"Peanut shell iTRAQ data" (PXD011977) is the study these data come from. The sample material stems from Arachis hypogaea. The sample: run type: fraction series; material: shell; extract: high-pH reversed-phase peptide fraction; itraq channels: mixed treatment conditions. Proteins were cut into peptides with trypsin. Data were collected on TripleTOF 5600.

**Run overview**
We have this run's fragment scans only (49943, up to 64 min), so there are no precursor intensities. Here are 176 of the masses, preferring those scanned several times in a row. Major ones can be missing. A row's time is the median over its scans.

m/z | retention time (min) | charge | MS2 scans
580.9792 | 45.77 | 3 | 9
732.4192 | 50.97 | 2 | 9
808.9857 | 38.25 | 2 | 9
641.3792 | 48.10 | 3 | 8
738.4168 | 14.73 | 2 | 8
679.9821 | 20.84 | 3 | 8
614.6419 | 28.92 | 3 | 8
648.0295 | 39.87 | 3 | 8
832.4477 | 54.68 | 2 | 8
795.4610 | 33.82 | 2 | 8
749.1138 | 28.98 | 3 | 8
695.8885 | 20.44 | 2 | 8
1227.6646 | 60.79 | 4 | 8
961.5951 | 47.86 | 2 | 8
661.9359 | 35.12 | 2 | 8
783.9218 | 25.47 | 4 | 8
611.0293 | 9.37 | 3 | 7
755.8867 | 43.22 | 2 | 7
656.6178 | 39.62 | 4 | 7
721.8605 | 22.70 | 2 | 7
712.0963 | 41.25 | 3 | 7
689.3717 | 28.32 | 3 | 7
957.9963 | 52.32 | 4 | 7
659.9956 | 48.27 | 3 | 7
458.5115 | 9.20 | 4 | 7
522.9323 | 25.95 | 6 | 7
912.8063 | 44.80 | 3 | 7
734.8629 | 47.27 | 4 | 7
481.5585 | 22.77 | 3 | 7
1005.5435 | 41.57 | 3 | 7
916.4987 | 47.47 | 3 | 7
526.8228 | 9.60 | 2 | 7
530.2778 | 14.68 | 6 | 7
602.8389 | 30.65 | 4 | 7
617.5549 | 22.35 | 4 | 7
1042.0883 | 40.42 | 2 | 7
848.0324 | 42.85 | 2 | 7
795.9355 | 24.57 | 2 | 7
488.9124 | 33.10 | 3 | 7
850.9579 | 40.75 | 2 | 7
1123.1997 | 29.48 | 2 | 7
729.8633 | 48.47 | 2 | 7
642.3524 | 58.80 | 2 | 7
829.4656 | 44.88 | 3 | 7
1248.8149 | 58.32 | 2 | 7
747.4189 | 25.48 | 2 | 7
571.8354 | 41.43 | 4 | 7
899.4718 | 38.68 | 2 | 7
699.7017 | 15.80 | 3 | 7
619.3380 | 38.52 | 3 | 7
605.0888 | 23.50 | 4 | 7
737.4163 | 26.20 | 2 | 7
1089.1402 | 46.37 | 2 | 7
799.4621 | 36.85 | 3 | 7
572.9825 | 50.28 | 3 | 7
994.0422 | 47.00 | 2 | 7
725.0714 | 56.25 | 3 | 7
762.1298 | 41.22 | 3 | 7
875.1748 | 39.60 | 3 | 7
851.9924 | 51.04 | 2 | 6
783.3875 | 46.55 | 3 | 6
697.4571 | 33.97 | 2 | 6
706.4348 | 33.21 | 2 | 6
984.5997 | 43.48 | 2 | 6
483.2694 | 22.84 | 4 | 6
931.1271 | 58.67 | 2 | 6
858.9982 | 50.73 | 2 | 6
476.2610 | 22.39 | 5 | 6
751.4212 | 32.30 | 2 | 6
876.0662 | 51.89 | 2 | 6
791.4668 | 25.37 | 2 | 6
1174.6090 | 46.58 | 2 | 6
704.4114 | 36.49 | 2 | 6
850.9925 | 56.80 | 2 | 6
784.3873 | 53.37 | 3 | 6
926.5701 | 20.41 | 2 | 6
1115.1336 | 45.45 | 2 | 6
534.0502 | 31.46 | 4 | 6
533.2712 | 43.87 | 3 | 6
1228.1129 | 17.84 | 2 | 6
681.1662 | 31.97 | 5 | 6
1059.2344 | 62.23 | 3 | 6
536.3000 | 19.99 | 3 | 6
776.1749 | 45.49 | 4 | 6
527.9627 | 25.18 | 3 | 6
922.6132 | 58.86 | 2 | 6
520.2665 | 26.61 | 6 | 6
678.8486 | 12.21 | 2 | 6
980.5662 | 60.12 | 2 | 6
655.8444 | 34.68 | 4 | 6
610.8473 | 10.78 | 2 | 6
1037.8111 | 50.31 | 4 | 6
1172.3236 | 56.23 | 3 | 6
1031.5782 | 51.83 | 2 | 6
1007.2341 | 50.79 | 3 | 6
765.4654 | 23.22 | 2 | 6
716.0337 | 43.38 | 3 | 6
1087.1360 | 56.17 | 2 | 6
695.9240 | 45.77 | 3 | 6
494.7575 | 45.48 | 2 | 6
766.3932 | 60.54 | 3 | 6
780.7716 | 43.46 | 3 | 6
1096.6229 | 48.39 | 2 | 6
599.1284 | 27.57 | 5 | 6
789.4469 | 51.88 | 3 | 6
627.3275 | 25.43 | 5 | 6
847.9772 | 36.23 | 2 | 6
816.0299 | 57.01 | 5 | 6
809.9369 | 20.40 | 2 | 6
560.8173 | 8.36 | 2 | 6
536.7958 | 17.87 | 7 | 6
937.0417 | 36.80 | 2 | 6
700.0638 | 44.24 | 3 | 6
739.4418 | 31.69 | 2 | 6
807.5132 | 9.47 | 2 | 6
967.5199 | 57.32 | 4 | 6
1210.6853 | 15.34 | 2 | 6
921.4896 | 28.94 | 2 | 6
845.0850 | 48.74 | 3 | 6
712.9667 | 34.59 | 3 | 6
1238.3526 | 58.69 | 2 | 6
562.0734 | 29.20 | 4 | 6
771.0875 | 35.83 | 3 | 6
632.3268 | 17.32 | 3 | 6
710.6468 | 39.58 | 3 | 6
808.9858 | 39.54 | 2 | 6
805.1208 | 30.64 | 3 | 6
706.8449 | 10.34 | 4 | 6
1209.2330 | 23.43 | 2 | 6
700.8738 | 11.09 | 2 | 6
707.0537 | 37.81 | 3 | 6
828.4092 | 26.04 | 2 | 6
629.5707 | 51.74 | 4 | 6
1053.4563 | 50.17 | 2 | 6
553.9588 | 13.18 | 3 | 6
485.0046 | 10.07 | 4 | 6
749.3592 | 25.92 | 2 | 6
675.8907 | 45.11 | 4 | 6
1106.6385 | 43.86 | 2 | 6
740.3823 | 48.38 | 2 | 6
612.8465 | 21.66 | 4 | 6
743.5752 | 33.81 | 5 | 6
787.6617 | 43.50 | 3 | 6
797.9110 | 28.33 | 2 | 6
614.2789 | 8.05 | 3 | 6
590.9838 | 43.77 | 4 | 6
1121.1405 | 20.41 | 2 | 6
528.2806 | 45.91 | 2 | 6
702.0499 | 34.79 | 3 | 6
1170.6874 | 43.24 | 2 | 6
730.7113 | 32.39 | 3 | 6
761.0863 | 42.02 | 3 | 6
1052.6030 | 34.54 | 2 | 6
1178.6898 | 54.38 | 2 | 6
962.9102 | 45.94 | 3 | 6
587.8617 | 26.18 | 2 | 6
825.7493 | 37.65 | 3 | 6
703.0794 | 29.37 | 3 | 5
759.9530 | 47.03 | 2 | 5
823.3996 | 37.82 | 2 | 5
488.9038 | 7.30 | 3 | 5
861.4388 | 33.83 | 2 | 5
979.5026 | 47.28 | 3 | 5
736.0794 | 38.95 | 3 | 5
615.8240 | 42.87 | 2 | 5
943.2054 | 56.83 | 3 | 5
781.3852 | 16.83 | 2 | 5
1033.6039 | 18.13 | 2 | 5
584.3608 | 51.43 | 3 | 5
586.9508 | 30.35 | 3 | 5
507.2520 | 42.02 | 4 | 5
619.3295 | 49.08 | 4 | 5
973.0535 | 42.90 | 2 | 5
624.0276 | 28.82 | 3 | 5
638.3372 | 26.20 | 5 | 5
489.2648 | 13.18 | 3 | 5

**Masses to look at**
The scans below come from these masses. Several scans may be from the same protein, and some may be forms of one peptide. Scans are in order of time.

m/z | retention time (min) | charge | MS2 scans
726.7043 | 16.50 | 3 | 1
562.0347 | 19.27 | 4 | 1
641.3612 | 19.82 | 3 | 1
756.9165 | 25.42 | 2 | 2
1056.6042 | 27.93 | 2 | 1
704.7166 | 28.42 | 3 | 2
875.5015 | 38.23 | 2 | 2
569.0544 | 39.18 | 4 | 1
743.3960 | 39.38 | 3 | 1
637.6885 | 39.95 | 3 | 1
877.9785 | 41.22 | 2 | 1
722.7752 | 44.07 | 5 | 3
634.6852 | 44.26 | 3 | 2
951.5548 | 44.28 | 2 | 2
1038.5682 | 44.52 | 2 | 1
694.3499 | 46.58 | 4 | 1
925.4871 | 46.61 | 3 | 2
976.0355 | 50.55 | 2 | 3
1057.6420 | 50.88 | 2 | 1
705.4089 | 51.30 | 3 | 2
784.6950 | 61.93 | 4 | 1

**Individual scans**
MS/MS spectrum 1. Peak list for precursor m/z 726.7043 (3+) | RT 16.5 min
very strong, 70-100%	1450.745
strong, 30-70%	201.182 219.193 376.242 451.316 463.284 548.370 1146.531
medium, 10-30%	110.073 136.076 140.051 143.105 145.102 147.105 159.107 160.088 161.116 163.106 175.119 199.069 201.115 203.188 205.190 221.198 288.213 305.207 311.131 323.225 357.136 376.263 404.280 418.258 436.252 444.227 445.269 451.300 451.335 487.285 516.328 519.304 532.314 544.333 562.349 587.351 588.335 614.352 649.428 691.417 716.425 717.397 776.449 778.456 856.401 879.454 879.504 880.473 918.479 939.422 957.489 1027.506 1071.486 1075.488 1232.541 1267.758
Ions assigned: {"b1": 436.25, "y1": 451.32, "y2": 548.37, "y3": 649.43, "y4": 778.46, "b5": 856.40, "y5": 879.50, "b6-H2O": 939.42, "b7": 1071.49}
Hits:
1. [iTRAQ8plex]-MSSDMTNIDTETPK[iTRAQ8plex] | very strong
Protein: Survival protein SurE-like phosphatase/nucleotidase domain-containing protein (Ahy_A05g024975, A0A445D7M5)

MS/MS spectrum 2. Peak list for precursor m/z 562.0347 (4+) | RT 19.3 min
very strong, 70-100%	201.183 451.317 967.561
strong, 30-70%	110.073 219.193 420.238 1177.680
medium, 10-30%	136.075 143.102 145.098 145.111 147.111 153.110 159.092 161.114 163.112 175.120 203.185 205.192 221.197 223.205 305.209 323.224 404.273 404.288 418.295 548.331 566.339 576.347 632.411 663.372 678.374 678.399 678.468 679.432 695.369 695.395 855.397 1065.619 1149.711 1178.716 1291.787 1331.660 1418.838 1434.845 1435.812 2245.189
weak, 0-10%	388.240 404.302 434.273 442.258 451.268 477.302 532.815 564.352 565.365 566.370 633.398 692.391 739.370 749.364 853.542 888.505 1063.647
Ions assigned: {"Imm-H": 110.07, "Imm-Y": 136.08, "y1": 175.12, "y3": 451.27, "b2": 477.30, "y4": 564.35, "y5": 678.40, "b4": 692.39, "b9": 1331.66, "prec": 2245.19}
Hits:
1. [iTRAQ8plex]-TATNPHFEEVHNILYR | strong
Protein: glutathione transferase (Ahy_B03g064095, A0A444ZZ48)

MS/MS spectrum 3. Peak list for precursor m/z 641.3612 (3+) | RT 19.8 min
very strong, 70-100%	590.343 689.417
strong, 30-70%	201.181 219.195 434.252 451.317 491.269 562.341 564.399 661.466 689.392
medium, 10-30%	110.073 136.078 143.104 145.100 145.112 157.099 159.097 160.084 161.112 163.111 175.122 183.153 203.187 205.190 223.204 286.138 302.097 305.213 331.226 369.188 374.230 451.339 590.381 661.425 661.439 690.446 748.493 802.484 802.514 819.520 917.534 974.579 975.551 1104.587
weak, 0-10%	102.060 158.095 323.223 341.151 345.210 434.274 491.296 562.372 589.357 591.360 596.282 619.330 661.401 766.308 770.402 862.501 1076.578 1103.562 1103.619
Ions assigned: {"internal-IDG": 286.14, "internal-DGE": 302.10, "cleaved tag": 305.21, "y3(2+)": 331.23, "b1": 434.25, "y1": 451.32, "b2": 491.27, "a3": 562.34, "y2": 564.40, "b3": 590.34, "y3": 661.47, "b4": 689.42, "y4": 748.49, "b5": 802.48, "y5": 819.52, "b6": 917.53}
Hits:
1. [iTRAQ8plex]-EGVVIDGEASPLK[iTRAQ8plex] | very strong
Protein: Flavin-containing monooxygenase (Ahy_A06g030746, A0A445CXF2)

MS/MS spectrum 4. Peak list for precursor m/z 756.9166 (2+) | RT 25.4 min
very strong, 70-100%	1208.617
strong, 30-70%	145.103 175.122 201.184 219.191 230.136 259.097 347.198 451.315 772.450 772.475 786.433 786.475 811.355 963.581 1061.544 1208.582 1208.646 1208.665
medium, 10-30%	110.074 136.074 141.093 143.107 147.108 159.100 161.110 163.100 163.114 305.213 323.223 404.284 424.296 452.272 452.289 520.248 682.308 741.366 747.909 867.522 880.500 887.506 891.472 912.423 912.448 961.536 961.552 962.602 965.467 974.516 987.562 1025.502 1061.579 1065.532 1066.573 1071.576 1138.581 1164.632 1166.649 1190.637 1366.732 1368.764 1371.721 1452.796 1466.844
Ions assigned: {"y1": 175.12, "cleaved tag": 305.21, "a1": 424.30, "b1": 452.29, "b4": 741.37, "prec-H2O(2+)": 747.91, "y7": 772.48, "y8": 887.51, "b6": 912.45, "y9": 974.52, "b7": 1025.50, "y10": 1061.54}
Hits:
1. [iTRAQ8plex]-FSSDGNILLSR | strong
Protein: Uncharacterized protein (Ahy_A06g027808, A0A445CPV6)

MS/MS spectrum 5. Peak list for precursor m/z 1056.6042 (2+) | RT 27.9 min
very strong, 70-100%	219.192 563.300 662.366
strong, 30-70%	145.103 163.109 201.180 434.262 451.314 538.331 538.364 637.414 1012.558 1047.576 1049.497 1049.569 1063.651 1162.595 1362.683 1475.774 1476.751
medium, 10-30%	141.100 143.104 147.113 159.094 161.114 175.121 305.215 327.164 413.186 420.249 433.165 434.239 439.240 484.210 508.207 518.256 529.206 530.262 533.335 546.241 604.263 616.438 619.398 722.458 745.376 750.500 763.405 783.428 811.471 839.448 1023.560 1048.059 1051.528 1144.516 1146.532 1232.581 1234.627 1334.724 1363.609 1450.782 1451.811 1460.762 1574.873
Ions assigned: {"b1": 434.26, "y1": 451.31, "b2": 563.30, "y3-H2O": 619.40, "y3": 637.41, "b3": 662.37, "y4": 750.50, "b4": 763.41, "prec-H2O(2+)": 1047.58, "prec-NH3(2+)": 1048.06, "b7": 1049.50, "y7": 1063.65, "b8": 1162.60, "b10": 1362.68, "y11": 1450.78, "b11": 1475.77}
Hits:
1. [iTRAQ8plex]-EEVTGNDIAEIVSK[iTRAQ8plex] | very strong
Protein: Clp R domain-containing protein (Ahy_A04g017565, A0A445DBG1)

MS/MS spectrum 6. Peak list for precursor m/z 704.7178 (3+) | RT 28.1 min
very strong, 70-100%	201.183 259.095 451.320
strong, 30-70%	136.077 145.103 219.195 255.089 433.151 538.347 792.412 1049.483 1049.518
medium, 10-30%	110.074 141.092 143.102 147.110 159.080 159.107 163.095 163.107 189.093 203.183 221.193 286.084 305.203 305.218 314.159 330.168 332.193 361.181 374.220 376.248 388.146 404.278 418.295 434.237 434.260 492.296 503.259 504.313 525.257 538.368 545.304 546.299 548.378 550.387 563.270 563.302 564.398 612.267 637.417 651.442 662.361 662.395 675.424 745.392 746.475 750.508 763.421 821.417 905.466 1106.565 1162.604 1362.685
Same neutral mass as scan 5, in a different charge state and at about the same time. The peaks in common include that scan's b3, b4, b7, b8, b10, y1, y3 and y4.
Ions assigned: {"cleaved tag": 305.22, "internal-EVT": 330.17, "internal-TGND": 388.15, "b1": 434.26, "y1": 451.32, "y2": 538.35, "b2": 563.30, "y3": 637.42, "b3": 662.36, "b4-H2O": 745.39, "y4": 750.51, "b4": 763.42, "b7": 1049.52, "b8": 1162.60, "b10": 1362.69}
Hits:
1. [iTRAQ8plex]-EEVTGNDIAEIVSK[iTRAQ8plex] | very strong
Protein: Clp R domain-containing protein (Ahy_A04g017565, A0A445DBG1)

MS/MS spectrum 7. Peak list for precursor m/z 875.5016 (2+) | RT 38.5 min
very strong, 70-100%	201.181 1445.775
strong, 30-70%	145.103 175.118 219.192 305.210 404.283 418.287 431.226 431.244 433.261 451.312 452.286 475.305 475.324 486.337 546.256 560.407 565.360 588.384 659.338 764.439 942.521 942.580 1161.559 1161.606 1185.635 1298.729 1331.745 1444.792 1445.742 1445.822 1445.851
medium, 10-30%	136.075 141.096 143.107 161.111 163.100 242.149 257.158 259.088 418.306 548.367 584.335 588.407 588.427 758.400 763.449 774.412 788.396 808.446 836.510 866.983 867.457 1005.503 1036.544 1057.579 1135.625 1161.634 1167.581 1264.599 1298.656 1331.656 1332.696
Ions assigned: {"y1": 175.12, "y2-NH3": 257.16, "cleaved tag": 305.21, "b1": 452.29, "y4": 486.34, "b2": 565.36, "y5-NH3": 584.34, "b4": 808.45, "prec-NH3(2+)": 866.98, "y8": 942.52, "b6": 1036.54, "y9": 1057.58, "y10": 1185.64, "y11": 1298.73}
Hits:
1. [iTRAQ8plex]-FLQDNNLDLVVR | very strong
Protein: Serine/threonine-protein phosphatase 5 (Ahy_B07g088588, A0A444YEY2)

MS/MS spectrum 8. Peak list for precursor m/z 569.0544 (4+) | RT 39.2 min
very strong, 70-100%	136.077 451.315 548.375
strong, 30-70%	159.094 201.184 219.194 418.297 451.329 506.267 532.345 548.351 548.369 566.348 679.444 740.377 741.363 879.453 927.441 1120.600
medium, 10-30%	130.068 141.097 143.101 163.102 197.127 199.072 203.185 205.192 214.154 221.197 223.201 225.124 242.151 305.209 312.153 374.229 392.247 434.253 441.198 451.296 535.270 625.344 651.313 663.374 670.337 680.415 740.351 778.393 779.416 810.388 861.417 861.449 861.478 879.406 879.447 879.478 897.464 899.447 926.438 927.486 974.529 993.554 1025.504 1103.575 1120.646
Ions assigned: -
Hits: unassigned

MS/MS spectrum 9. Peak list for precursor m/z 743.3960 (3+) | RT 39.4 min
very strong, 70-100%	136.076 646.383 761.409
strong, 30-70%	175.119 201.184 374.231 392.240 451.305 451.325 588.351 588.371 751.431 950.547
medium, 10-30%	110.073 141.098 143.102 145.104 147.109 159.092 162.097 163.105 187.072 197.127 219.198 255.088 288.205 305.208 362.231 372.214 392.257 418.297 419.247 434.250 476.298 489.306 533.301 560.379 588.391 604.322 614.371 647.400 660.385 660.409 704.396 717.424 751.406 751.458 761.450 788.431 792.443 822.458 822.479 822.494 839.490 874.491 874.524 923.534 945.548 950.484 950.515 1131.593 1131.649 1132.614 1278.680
Ions assigned: {"Imm-Y": 136.08, "y1": 175.12, "y2": 288.21, "b1": 392.24, "b2": 489.31, "a3": 560.38, "b3": 588.37, "y6": 646.38, "b4": 751.43, "y7": 761.41, "b5": 822.46, "y8": 874.49, "y9": 945.55, "b6": 950.52, "y11": 1131.59, "y12": 1278.68}
Hits:
1. [iTRAQ8plex]-SPVYAQFGEALN[Deamidated]GLSTIR | very strong
Protein: ABC-type xenobiotic transporter (Ahy_A10g051313, A0A445BCC1)

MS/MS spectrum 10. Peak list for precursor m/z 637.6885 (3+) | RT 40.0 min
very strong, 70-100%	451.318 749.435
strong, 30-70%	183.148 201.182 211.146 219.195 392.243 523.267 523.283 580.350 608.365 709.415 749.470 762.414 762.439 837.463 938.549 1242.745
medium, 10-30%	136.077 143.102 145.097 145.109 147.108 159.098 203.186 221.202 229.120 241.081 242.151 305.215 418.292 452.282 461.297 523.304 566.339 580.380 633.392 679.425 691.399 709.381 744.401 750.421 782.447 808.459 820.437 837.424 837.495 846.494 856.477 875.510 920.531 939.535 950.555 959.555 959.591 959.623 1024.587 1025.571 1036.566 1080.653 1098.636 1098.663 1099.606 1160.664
Ions assigned: {"b1": 418.29, "y1": 451.32, "y2": 566.34, "a3": 633.39, "y3": 679.43, "b4-H2O": 744.40, "b4": 762.44, "y4": 808.46, "b5": 875.51, "y6": 1036.57}
Hits:
1. [iTRAQ8plex]-LENTIVEELDK[iTRAQ8plex] | very strong
Protein: AAA+ ATPase domain-containing protein (Ahy_A08g041238, A0A445C241)

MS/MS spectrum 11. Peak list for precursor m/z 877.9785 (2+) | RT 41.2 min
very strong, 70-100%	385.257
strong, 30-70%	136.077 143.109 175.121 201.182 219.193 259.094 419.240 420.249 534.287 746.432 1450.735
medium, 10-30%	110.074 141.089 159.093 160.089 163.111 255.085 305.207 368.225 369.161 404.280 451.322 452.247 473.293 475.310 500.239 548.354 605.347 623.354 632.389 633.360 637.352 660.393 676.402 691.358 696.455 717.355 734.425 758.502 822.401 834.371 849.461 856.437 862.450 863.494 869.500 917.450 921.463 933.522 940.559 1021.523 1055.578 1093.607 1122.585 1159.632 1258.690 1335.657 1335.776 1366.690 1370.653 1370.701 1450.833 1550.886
Ions assigned: {"y1": 175.12, "y3-NH3": 368.23, "y3": 385.26, "b1": 420.25, "b2": 534.29, "a3": 605.35, "b3": 633.36, "b4": 746.43, "y8": 862.45, "b6-NH3": 933.52, "y10": 1122.59, "b10": 1370.70, "b11-NH3": 1450.74}
Hits:
1. [iTRAQ8plex]-DNVLFGSAFDPIR | very strong
Protein: ABC-type xenobiotic transporter (Ahy_A10g051313, A0A445BCC1)

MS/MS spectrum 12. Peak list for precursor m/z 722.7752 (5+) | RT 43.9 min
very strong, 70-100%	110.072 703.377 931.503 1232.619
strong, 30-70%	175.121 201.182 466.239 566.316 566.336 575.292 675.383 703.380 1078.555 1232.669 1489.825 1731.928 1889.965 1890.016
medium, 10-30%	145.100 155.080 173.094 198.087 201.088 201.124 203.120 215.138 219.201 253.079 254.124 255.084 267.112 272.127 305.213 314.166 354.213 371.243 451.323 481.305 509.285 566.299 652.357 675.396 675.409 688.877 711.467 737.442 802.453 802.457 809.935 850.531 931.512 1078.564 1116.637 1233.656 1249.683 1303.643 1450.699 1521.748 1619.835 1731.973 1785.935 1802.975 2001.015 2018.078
Ions assigned: {"Imm-H": 110.07, "y1": 175.12, "internal-AE": 201.09, "cleaved tag": 305.21, "y3-NH3": 354.21, "y3": 371.24, "a2": 481.31, "b8-H2O(2+)": 566.30, "b3": 566.32, "b8(2+)": 575.29, "a4": 675.38, "y11(2+)": 688.88, "b4": 703.38, "y6-NH3": 737.44, "b5": 802.45, "y13(2+)": 809.94, "y7-NH3": 850.53, "b6": 931.50, "b7": 1078.56, "y9-NH3": 1116.64, "b9-H2O": 1232.62, "b11": 1450.70, "y12": 1489.83, "b12": 1521.75, "y14": 1731.93, "y15-NH3": 1785.94, "y15": 1802.98, "y16": 1890.02, "y17-NH3": 2001.02, "y17": 2018.08}
Hits:
1. [iTRAQ8plex]-GFGHVEFATAEAAQSALELNEHELLNRPVR | very strong
Protein: RRM domain-containing protein (Ahy_A03g016500, A0A445E3H0)

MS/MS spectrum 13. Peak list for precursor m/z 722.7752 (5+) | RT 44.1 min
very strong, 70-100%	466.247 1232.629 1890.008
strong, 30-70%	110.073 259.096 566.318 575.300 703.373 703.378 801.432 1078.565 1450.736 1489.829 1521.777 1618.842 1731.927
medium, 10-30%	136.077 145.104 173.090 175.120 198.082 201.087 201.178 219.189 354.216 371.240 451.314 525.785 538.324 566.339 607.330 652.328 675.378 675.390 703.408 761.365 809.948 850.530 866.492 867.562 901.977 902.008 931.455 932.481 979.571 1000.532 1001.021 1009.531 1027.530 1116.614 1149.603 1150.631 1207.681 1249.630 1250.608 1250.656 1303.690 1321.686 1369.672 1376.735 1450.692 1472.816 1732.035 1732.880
The same precursor as scan 12 and at about the same time. Recurring here: that scan's b8(2+), b12, y1, y3, y12, y13(2+), y14 and y16.
Ions assigned: {"Imm-H": 110.07, "internal-AT": 173.09, "y1": 175.12, "internal-AE": 201.09, "y3-NH3": 354.22, "y3": 371.24, "b6(2+)": 466.25, "a3": 538.32, "b3": 566.32, "b8(2+)": 575.30, "b10-H2O(2+)": 652.33, "a4": 675.39, "b4": 703.38, "y13-NH3(2+)": 801.43, "y13(2+)": 809.95, "y7-NH3": 850.53, "y14(2+)": 866.49, "y7": 867.56, "y15(2+)": 902.01, "b16-NH3(2+)": 931.46, "y8-NH3": 979.57, "y17-H2O(2+)": 1000.53, "y17-NH3(2+)": 1001.02, "y17(2+)": 1009.53, "b7": 1078.57, "y9-NH3": 1116.61, "b8": 1149.60, "b9-H2O": 1232.63, "b9": 1250.66, "b10-H2O": 1303.69, "b10": 1321.69, "y11": 1376.74, "b11": 1450.74, "y12-NH3": 1472.82, "y12": 1489.83, "b12": 1521.78, "y13": 1618.84, "y14": 1731.93, "y16": 1890.01}
Hits:
1. [iTRAQ8plex]-GFGHVEFATAEAAQSALELNEHELLNRPVR | very strong
Protein: RRM domain-containing protein (Ahy_A03g016500, A0A445E3H0)

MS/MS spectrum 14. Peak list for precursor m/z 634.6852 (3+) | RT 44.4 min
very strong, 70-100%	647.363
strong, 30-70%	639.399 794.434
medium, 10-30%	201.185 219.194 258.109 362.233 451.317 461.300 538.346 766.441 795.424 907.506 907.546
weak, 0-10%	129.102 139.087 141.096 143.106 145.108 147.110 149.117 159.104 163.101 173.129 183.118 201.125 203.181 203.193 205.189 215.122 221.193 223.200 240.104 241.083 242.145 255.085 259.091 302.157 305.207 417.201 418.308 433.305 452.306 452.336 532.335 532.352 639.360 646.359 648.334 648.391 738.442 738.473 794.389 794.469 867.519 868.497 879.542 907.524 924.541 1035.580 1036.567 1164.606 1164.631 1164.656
Ions assigned: {"internal-VT-CO": 173.13, "internal-VT": 201.13, "internal-QE": 258.11, "b1": 362.23, "a2": 433.31, "y1": 451.32, "b2": 461.30, "b3": 532.34, "y2": 538.35, "y3": 639.40, "b4": 647.36, "y4": 738.47, "a5": 766.44, "b5": 794.43, "y5": 867.52, "b6": 907.52, "b7": 1035.58, "b8": 1164.63}
Hits:
1. [iTRAQ8plex]-GVADFLQEVTSK[iTRAQ8plex] | very strong
Protein: ABC transporter domain-containing protein (Ahy_B06g083190, A0A444YPM1)

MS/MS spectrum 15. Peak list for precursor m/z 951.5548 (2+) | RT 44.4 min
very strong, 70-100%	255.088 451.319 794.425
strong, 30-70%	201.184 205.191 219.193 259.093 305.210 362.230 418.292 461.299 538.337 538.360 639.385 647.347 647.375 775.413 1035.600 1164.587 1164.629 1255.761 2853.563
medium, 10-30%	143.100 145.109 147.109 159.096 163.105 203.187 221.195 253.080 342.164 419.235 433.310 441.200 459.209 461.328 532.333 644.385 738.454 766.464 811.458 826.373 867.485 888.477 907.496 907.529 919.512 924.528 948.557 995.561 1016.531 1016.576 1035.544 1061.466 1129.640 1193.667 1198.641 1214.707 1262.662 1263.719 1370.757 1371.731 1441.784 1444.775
The same neutral mass as scan 14, in a different charge state and at about the same time. Recurring here: scan 14's b3, b4, b5, b6, b8, y1, y2 and y3.
Ions assigned: {"cleaved tag": 305.21, "b1": 362.23, "a2": 433.31, "y1": 451.32, "b2": 461.30, "b3": 532.33, "y2": 538.36, "y3": 639.39, "b4": 647.38, "y4": 738.45, "b5": 794.43, "b6": 907.53, "y6": 995.56, "b8": 1164.63, "y9": 1370.76, "y10": 1441.78}
Hits:
1. [iTRAQ8plex]-GVADFLQEVTSK[iTRAQ8plex] | very strong
Protein: ABC transporter domain-containing protein (Ahy_B06g083190, A0A444YPM1)

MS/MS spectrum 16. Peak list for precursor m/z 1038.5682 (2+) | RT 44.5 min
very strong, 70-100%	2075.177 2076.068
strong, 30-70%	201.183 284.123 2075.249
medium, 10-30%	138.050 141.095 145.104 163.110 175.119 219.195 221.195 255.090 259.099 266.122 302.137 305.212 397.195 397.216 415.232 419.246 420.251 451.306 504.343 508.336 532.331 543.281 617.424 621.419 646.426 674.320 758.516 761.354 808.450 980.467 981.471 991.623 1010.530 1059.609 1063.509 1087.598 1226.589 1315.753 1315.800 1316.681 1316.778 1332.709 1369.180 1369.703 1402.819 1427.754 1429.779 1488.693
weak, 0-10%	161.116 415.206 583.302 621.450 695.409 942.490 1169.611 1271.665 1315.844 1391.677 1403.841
Ions assigned: {"b3-H2O": 284.12, "b3": 302.14, "cleaved tag": 305.21, "b4-H2O": 397.22, "y2": 508.34, "b5": 543.28, "y3": 621.42, "b6": 674.32, "b7": 761.35, "y6": 991.62, "y9": 1315.80, "y10": 1402.82}
Hits:
1. [Acetyl]-ATSLQMSPQVEQILGK[iTRAQ8plex] | strong
Protein: a variant or close relative of t-SNARE coiled-coil homology domain-containing protein (Ahy_A03g012927, A0A445DUH0)

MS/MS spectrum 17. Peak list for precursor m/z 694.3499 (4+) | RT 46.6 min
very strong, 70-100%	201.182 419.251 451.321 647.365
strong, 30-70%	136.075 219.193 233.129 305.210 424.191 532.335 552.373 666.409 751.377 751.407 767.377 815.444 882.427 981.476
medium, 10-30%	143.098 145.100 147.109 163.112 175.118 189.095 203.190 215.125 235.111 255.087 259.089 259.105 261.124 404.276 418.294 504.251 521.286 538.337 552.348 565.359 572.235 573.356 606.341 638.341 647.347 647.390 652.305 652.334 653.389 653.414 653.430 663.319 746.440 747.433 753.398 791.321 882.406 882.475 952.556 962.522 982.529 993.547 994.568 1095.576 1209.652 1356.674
Ions assigned: {"Imm-Y": 136.08, "b1": 419.25, "y1": 451.32, "b2": 532.34, "y2": 552.37, "b3": 647.37, "y8-H2O(2+)": 652.33, "y3": 666.41, "b4": 746.44, "b5-H2O": 815.44, "y5": 882.48, "b6-H2O": 962.52, "b7": 1095.58, "b9": 1356.67}
Hits:
1. [iTRAQ8plex]-NLDVSFDNFPYYLSENTK[iTRAQ8plex] | very strong
Protein: AAA+ ATPase domain-containing protein (Ahy_A08g041238, A0A445C241)

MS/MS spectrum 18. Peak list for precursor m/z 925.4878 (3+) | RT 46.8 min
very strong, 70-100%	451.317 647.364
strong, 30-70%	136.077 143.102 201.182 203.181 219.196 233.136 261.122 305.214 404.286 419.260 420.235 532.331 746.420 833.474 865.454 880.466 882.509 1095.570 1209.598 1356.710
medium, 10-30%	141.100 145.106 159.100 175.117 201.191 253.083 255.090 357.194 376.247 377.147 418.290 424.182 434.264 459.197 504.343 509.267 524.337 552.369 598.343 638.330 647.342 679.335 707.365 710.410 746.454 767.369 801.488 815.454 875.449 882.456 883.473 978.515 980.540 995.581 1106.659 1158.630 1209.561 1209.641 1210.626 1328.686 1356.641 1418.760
Same neutral mass as scan 17, in a different charge state and at about the same time. The peaks in common include that scan's b1, b2, b3, b7, y1 and y2.
Ions assigned: {"Imm-Y": 136.08, "cleaved tag": 305.21, "internal-FDN": 377.15, "b1": 419.26, "y1": 451.32, "a2": 504.34, "b2": 532.33, "y2": 552.37, "b3": 647.36, "b4": 746.42, "b5-H2O": 815.45, "b5": 833.47, "y5-NH3": 865.45, "b6": 980.54, "y6": 995.58, "b7": 1095.57, "y7": 1158.63, "b8": 1209.60, "y9": 1418.76}
Hits:
1. [iTRAQ8plex]-NLDVSFDNFPYYLSENTK[iTRAQ8plex] | very strong
Protein: AAA+ ATPase domain-containing protein (Ahy_A08g041238, A0A445C241)

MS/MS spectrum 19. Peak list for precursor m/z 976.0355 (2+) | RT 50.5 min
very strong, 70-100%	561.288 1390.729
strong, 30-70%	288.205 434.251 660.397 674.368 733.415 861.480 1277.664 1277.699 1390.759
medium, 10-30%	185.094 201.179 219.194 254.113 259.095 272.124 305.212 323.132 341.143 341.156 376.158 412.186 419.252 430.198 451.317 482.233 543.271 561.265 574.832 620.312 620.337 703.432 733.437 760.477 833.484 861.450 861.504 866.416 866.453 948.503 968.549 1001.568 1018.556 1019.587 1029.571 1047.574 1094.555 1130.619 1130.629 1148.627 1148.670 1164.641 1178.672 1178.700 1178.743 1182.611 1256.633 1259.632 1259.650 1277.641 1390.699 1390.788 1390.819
Ions assigned: {"internal-PSS-H2O": 254.11, "internal-PSS": 272.12, "cleaved tag": 305.21, "b1": 434.25, "y6-H2O": 543.27, "y6": 561.29, "b2": 620.34, "y7": 674.37, "b3": 733.42, "a4": 833.48, "b4": 861.48, "b5": 948.50, "b6-H2O": 1029.57, "b6": 1047.57, "b7-H2O": 1130.62, "b7": 1148.63, "b8-H2O": 1259.65, "b8": 1277.66, "b9": 1390.76}
Hits:
1. [iTRAQ8plex]-EWLQSVTELPSSSAL | very strong
Protein: Survival protein SurE-like phosphatase/nucleotidase domain-containing protein (Ahy_A05g024975, A0A445D7M5)

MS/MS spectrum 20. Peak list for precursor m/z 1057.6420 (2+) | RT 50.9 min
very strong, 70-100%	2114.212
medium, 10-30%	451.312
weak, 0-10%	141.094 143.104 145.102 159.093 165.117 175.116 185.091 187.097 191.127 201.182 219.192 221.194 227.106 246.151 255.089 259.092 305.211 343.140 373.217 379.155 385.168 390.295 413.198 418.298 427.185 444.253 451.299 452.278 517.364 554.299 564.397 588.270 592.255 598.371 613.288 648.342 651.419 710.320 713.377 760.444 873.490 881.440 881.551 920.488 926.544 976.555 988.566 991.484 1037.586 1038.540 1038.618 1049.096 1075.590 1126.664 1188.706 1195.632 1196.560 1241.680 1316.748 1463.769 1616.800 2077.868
Ions assigned: {"cleaved tag": 305.21, "a1": 390.30, "b1": 418.30, "y1": 451.31, "b2": 517.36, "y2": 564.40, "y3": 651.42, "b4": 760.44, "y5": 926.54, "b6": 988.57, "prec-NH3(2+)": 1049.10, "b7": 1075.59, "y7": 1126.66, "y8": 1241.68, "b9": 1316.75, "b10": 1463.77, "prec": 2114.21}
Hits:
1. [iTRAQ8plex]-IVNELDSIQFSIK[iTRAQ8plex] | very strong
Protein: t-SNARE coiled-coil homology domain-containing protein (Ahy_A03g012927, A0A445DUH0)

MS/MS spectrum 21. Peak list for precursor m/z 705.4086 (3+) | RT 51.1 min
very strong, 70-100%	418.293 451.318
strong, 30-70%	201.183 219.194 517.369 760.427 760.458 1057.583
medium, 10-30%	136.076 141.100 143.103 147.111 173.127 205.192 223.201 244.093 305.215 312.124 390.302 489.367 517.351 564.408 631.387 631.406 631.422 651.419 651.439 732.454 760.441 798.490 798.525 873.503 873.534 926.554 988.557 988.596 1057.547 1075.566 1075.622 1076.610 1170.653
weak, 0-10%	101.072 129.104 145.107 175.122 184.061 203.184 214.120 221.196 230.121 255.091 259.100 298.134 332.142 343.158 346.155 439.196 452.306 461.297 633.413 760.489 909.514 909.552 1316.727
Same neutral mass as scan 20, in a different charge state and at about the same time. Recurring here: scan 20's b1, b2, b4, b6, b9, y1, y2 and y5.
Ions assigned: {"Imm-Q": 101.07, "internal-VN": 214.12, "internal-NE": 244.09, "cleaved tag": 305.22, "internal-VNE": 343.16, "a1": 390.30, "b1": 418.29, "y1": 451.32, "a2": 489.37, "b2": 517.37, "y2": 564.41, "b3": 631.41, "y3-H2O": 633.41, "y3": 651.44, "a4": 732.45, "b4": 760.46, "y4": 798.49, "b5": 873.53, "y5-NH3": 909.55, "y5": 926.55, "b6": 988.56, "b7-H2O": 1057.58, "b8-H2O": 1170.65, "b9": 1316.73}
Hits:
1. [iTRAQ8plex]-IVNELDSIQFSIK[iTRAQ8plex] | very strong
Protein: t-SNARE coiled-coil homology domain-containing protein (Ahy_A03g012927, A0A445DUH0)

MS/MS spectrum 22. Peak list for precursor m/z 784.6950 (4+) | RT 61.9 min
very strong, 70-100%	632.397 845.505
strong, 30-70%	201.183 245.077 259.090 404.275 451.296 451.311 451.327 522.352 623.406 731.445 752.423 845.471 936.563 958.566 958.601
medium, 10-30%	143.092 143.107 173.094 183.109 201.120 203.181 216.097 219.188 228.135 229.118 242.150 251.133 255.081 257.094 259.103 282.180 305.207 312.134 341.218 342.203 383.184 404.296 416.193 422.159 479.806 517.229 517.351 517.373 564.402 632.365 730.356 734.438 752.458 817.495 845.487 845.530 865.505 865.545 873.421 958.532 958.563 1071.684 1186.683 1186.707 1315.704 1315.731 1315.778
Ions assigned: {"internal-NLL": 341.22, "internal-LLD": 342.20, "b1": 404.28, "y1": 451.31, "b2": 517.37, "y2": 522.35, "y3": 623.41, "b3": 632.40, "y4-H2O": 734.44, "y4": 752.46, "b5": 845.51, "y5": 865.55, "y6": 936.56, "b6": 958.60, "b7": 1071.68, "b8": 1186.71, "b9": 1315.73}
Hits:
1. [iTRAQ8plex]-VLDVNLLDEVIQVTSQEAIETAK[iTRAQ8plex] | very strong
Protein: Cysteine synthase (Ahy_B09g096744, A0A444XM16)

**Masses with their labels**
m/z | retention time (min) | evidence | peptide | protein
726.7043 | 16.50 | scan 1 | [iTRAQ8plex]-MSSDMTNIDTETPK[iTRAQ8plex] | Survival protein SurE-like phosphatase/nucleotidase domain-containing protein (A0A445D7M5)
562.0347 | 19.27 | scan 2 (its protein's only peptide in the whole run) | [iTRAQ8plex]-TATNPHFEEVHNILYR | glutathione transferase (A0A444ZZ48) (rests on one peptide)
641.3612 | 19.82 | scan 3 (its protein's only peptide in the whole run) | [iTRAQ8plex]-EGVVIDGEASPLK[iTRAQ8plex] | Flavin-containing monooxygenase (A0A445CXF2) (rests on one peptide)
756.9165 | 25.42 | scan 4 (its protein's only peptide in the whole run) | [iTRAQ8plex]-FSSDGNILLSR | Uncharacterized protein (A0A445CPV6) (rests on one peptide)
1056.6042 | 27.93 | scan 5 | [iTRAQ8plex]-EEVTGNDIAEIVSK[iTRAQ8plex] | Clp R domain-containing protein (A0A445DBG1)
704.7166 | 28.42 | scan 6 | [iTRAQ8plex]-EEVTGNDIAEIVSK[iTRAQ8plex] | Clp R domain-containing protein (A0A445DBG1)
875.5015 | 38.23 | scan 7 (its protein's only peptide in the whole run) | [iTRAQ8plex]-FLQDNNLDLVVR | Serine/threonine-protein phosphatase 5 (A0A444YEY2) (rests on one peptide)
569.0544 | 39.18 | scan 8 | not assigned | -
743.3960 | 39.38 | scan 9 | [iTRAQ8plex]-SPVYAQFGEALN[Deamidated]GLSTIR | ABC-type xenobiotic transporter (A0A445BCC1)
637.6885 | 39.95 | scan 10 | [iTRAQ8plex]-LENTIVEELDK[iTRAQ8plex] | AAA+ ATPase domain-containing protein (A0A445C241)
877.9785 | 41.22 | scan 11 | [iTRAQ8plex]-DNVLFGSAFDPIR | ABC-type xenobiotic transporter (A0A445BCC1)
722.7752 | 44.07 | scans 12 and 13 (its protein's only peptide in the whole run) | [iTRAQ8plex]-GFGHVEFATAEAAQSALELNEHELLNRPVR | RRM domain-containing protein (A0A445E3H0) (rests on one peptide)
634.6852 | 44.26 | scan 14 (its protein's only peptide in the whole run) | [iTRAQ8plex]-GVADFLQEVTSK[iTRAQ8plex] | ABC transporter domain-containing protein (A0A444YPM1) (rests on one peptide)
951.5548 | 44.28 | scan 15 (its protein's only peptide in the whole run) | [iTRAQ8plex]-GVADFLQEVTSK[iTRAQ8plex] | ABC transporter domain-containing protein (A0A444YPM1) (rests on one peptide)
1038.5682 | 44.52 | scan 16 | [Acetyl]-ATSLQMSPQVEQILGK[iTRAQ8plex] | a variant or close relative of t-SNARE coiled-coil homology domain-containing protein (A0A445DUH0)
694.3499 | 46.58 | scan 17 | [iTRAQ8plex]-NLDVSFDNFPYYLSENTK[iTRAQ8plex] | AAA+ ATPase domain-containing protein (A0A445C241)
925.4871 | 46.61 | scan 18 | [iTRAQ8plex]-NLDVSFDNFPYYLSENTK[iTRAQ8plex] | AAA+ ATPase domain-containing protein (A0A445C241)
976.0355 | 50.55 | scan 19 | [iTRAQ8plex]-EWLQSVTELPSSSAL | Survival protein SurE-like phosphatase/nucleotidase domain-containing protein (A0A445D7M5)
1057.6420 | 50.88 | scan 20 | [iTRAQ8plex]-IVNELDSIQFSIK[iTRAQ8plex] | t-SNARE coiled-coil homology domain-containing protein (A0A445DUH0)
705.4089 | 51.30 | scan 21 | [iTRAQ8plex]-IVNELDSIQFSIK[iTRAQ8plex] | t-SNARE coiled-coil homology domain-containing protein (A0A445DUH0)
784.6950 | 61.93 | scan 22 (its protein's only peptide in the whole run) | [iTRAQ8plex]-VLDVNLLDEVIQVTSQEAIETAK[iTRAQ8plex] | Cysteine synthase (A0A444XM16) (rests on one peptide)

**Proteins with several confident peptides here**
- Scans 1 and 19: 2 peptides of Survival protein SurE-like phosphatase/nucleotidase domain-containing protein (Ahy_A05g024975, A0A445D7M5). These scans cover residues 267-280 and 339-353 of its 353 residues.
- Scans 9 and 11: 2 peptides of ABC-type xenobiotic transporter (Ahy_A10g051313, A0A445BCC1). These scans cover residues 703-715 and 1094-1111 of its 1624 residues.
- Scans 10, 17 and 18: 2 peptides of AAA+ ATPase domain-containing protein (Ahy_A08g041238, A0A445C241). These scans cover residues 415-432 and 655-665 of its 1227 residues.
- Scans 16, 20 and 21: 2 peptides of t-SNARE coiled-coil homology domain-containing protein (Ahy_A03g012927, A0A445DUH0) or of its close relatives.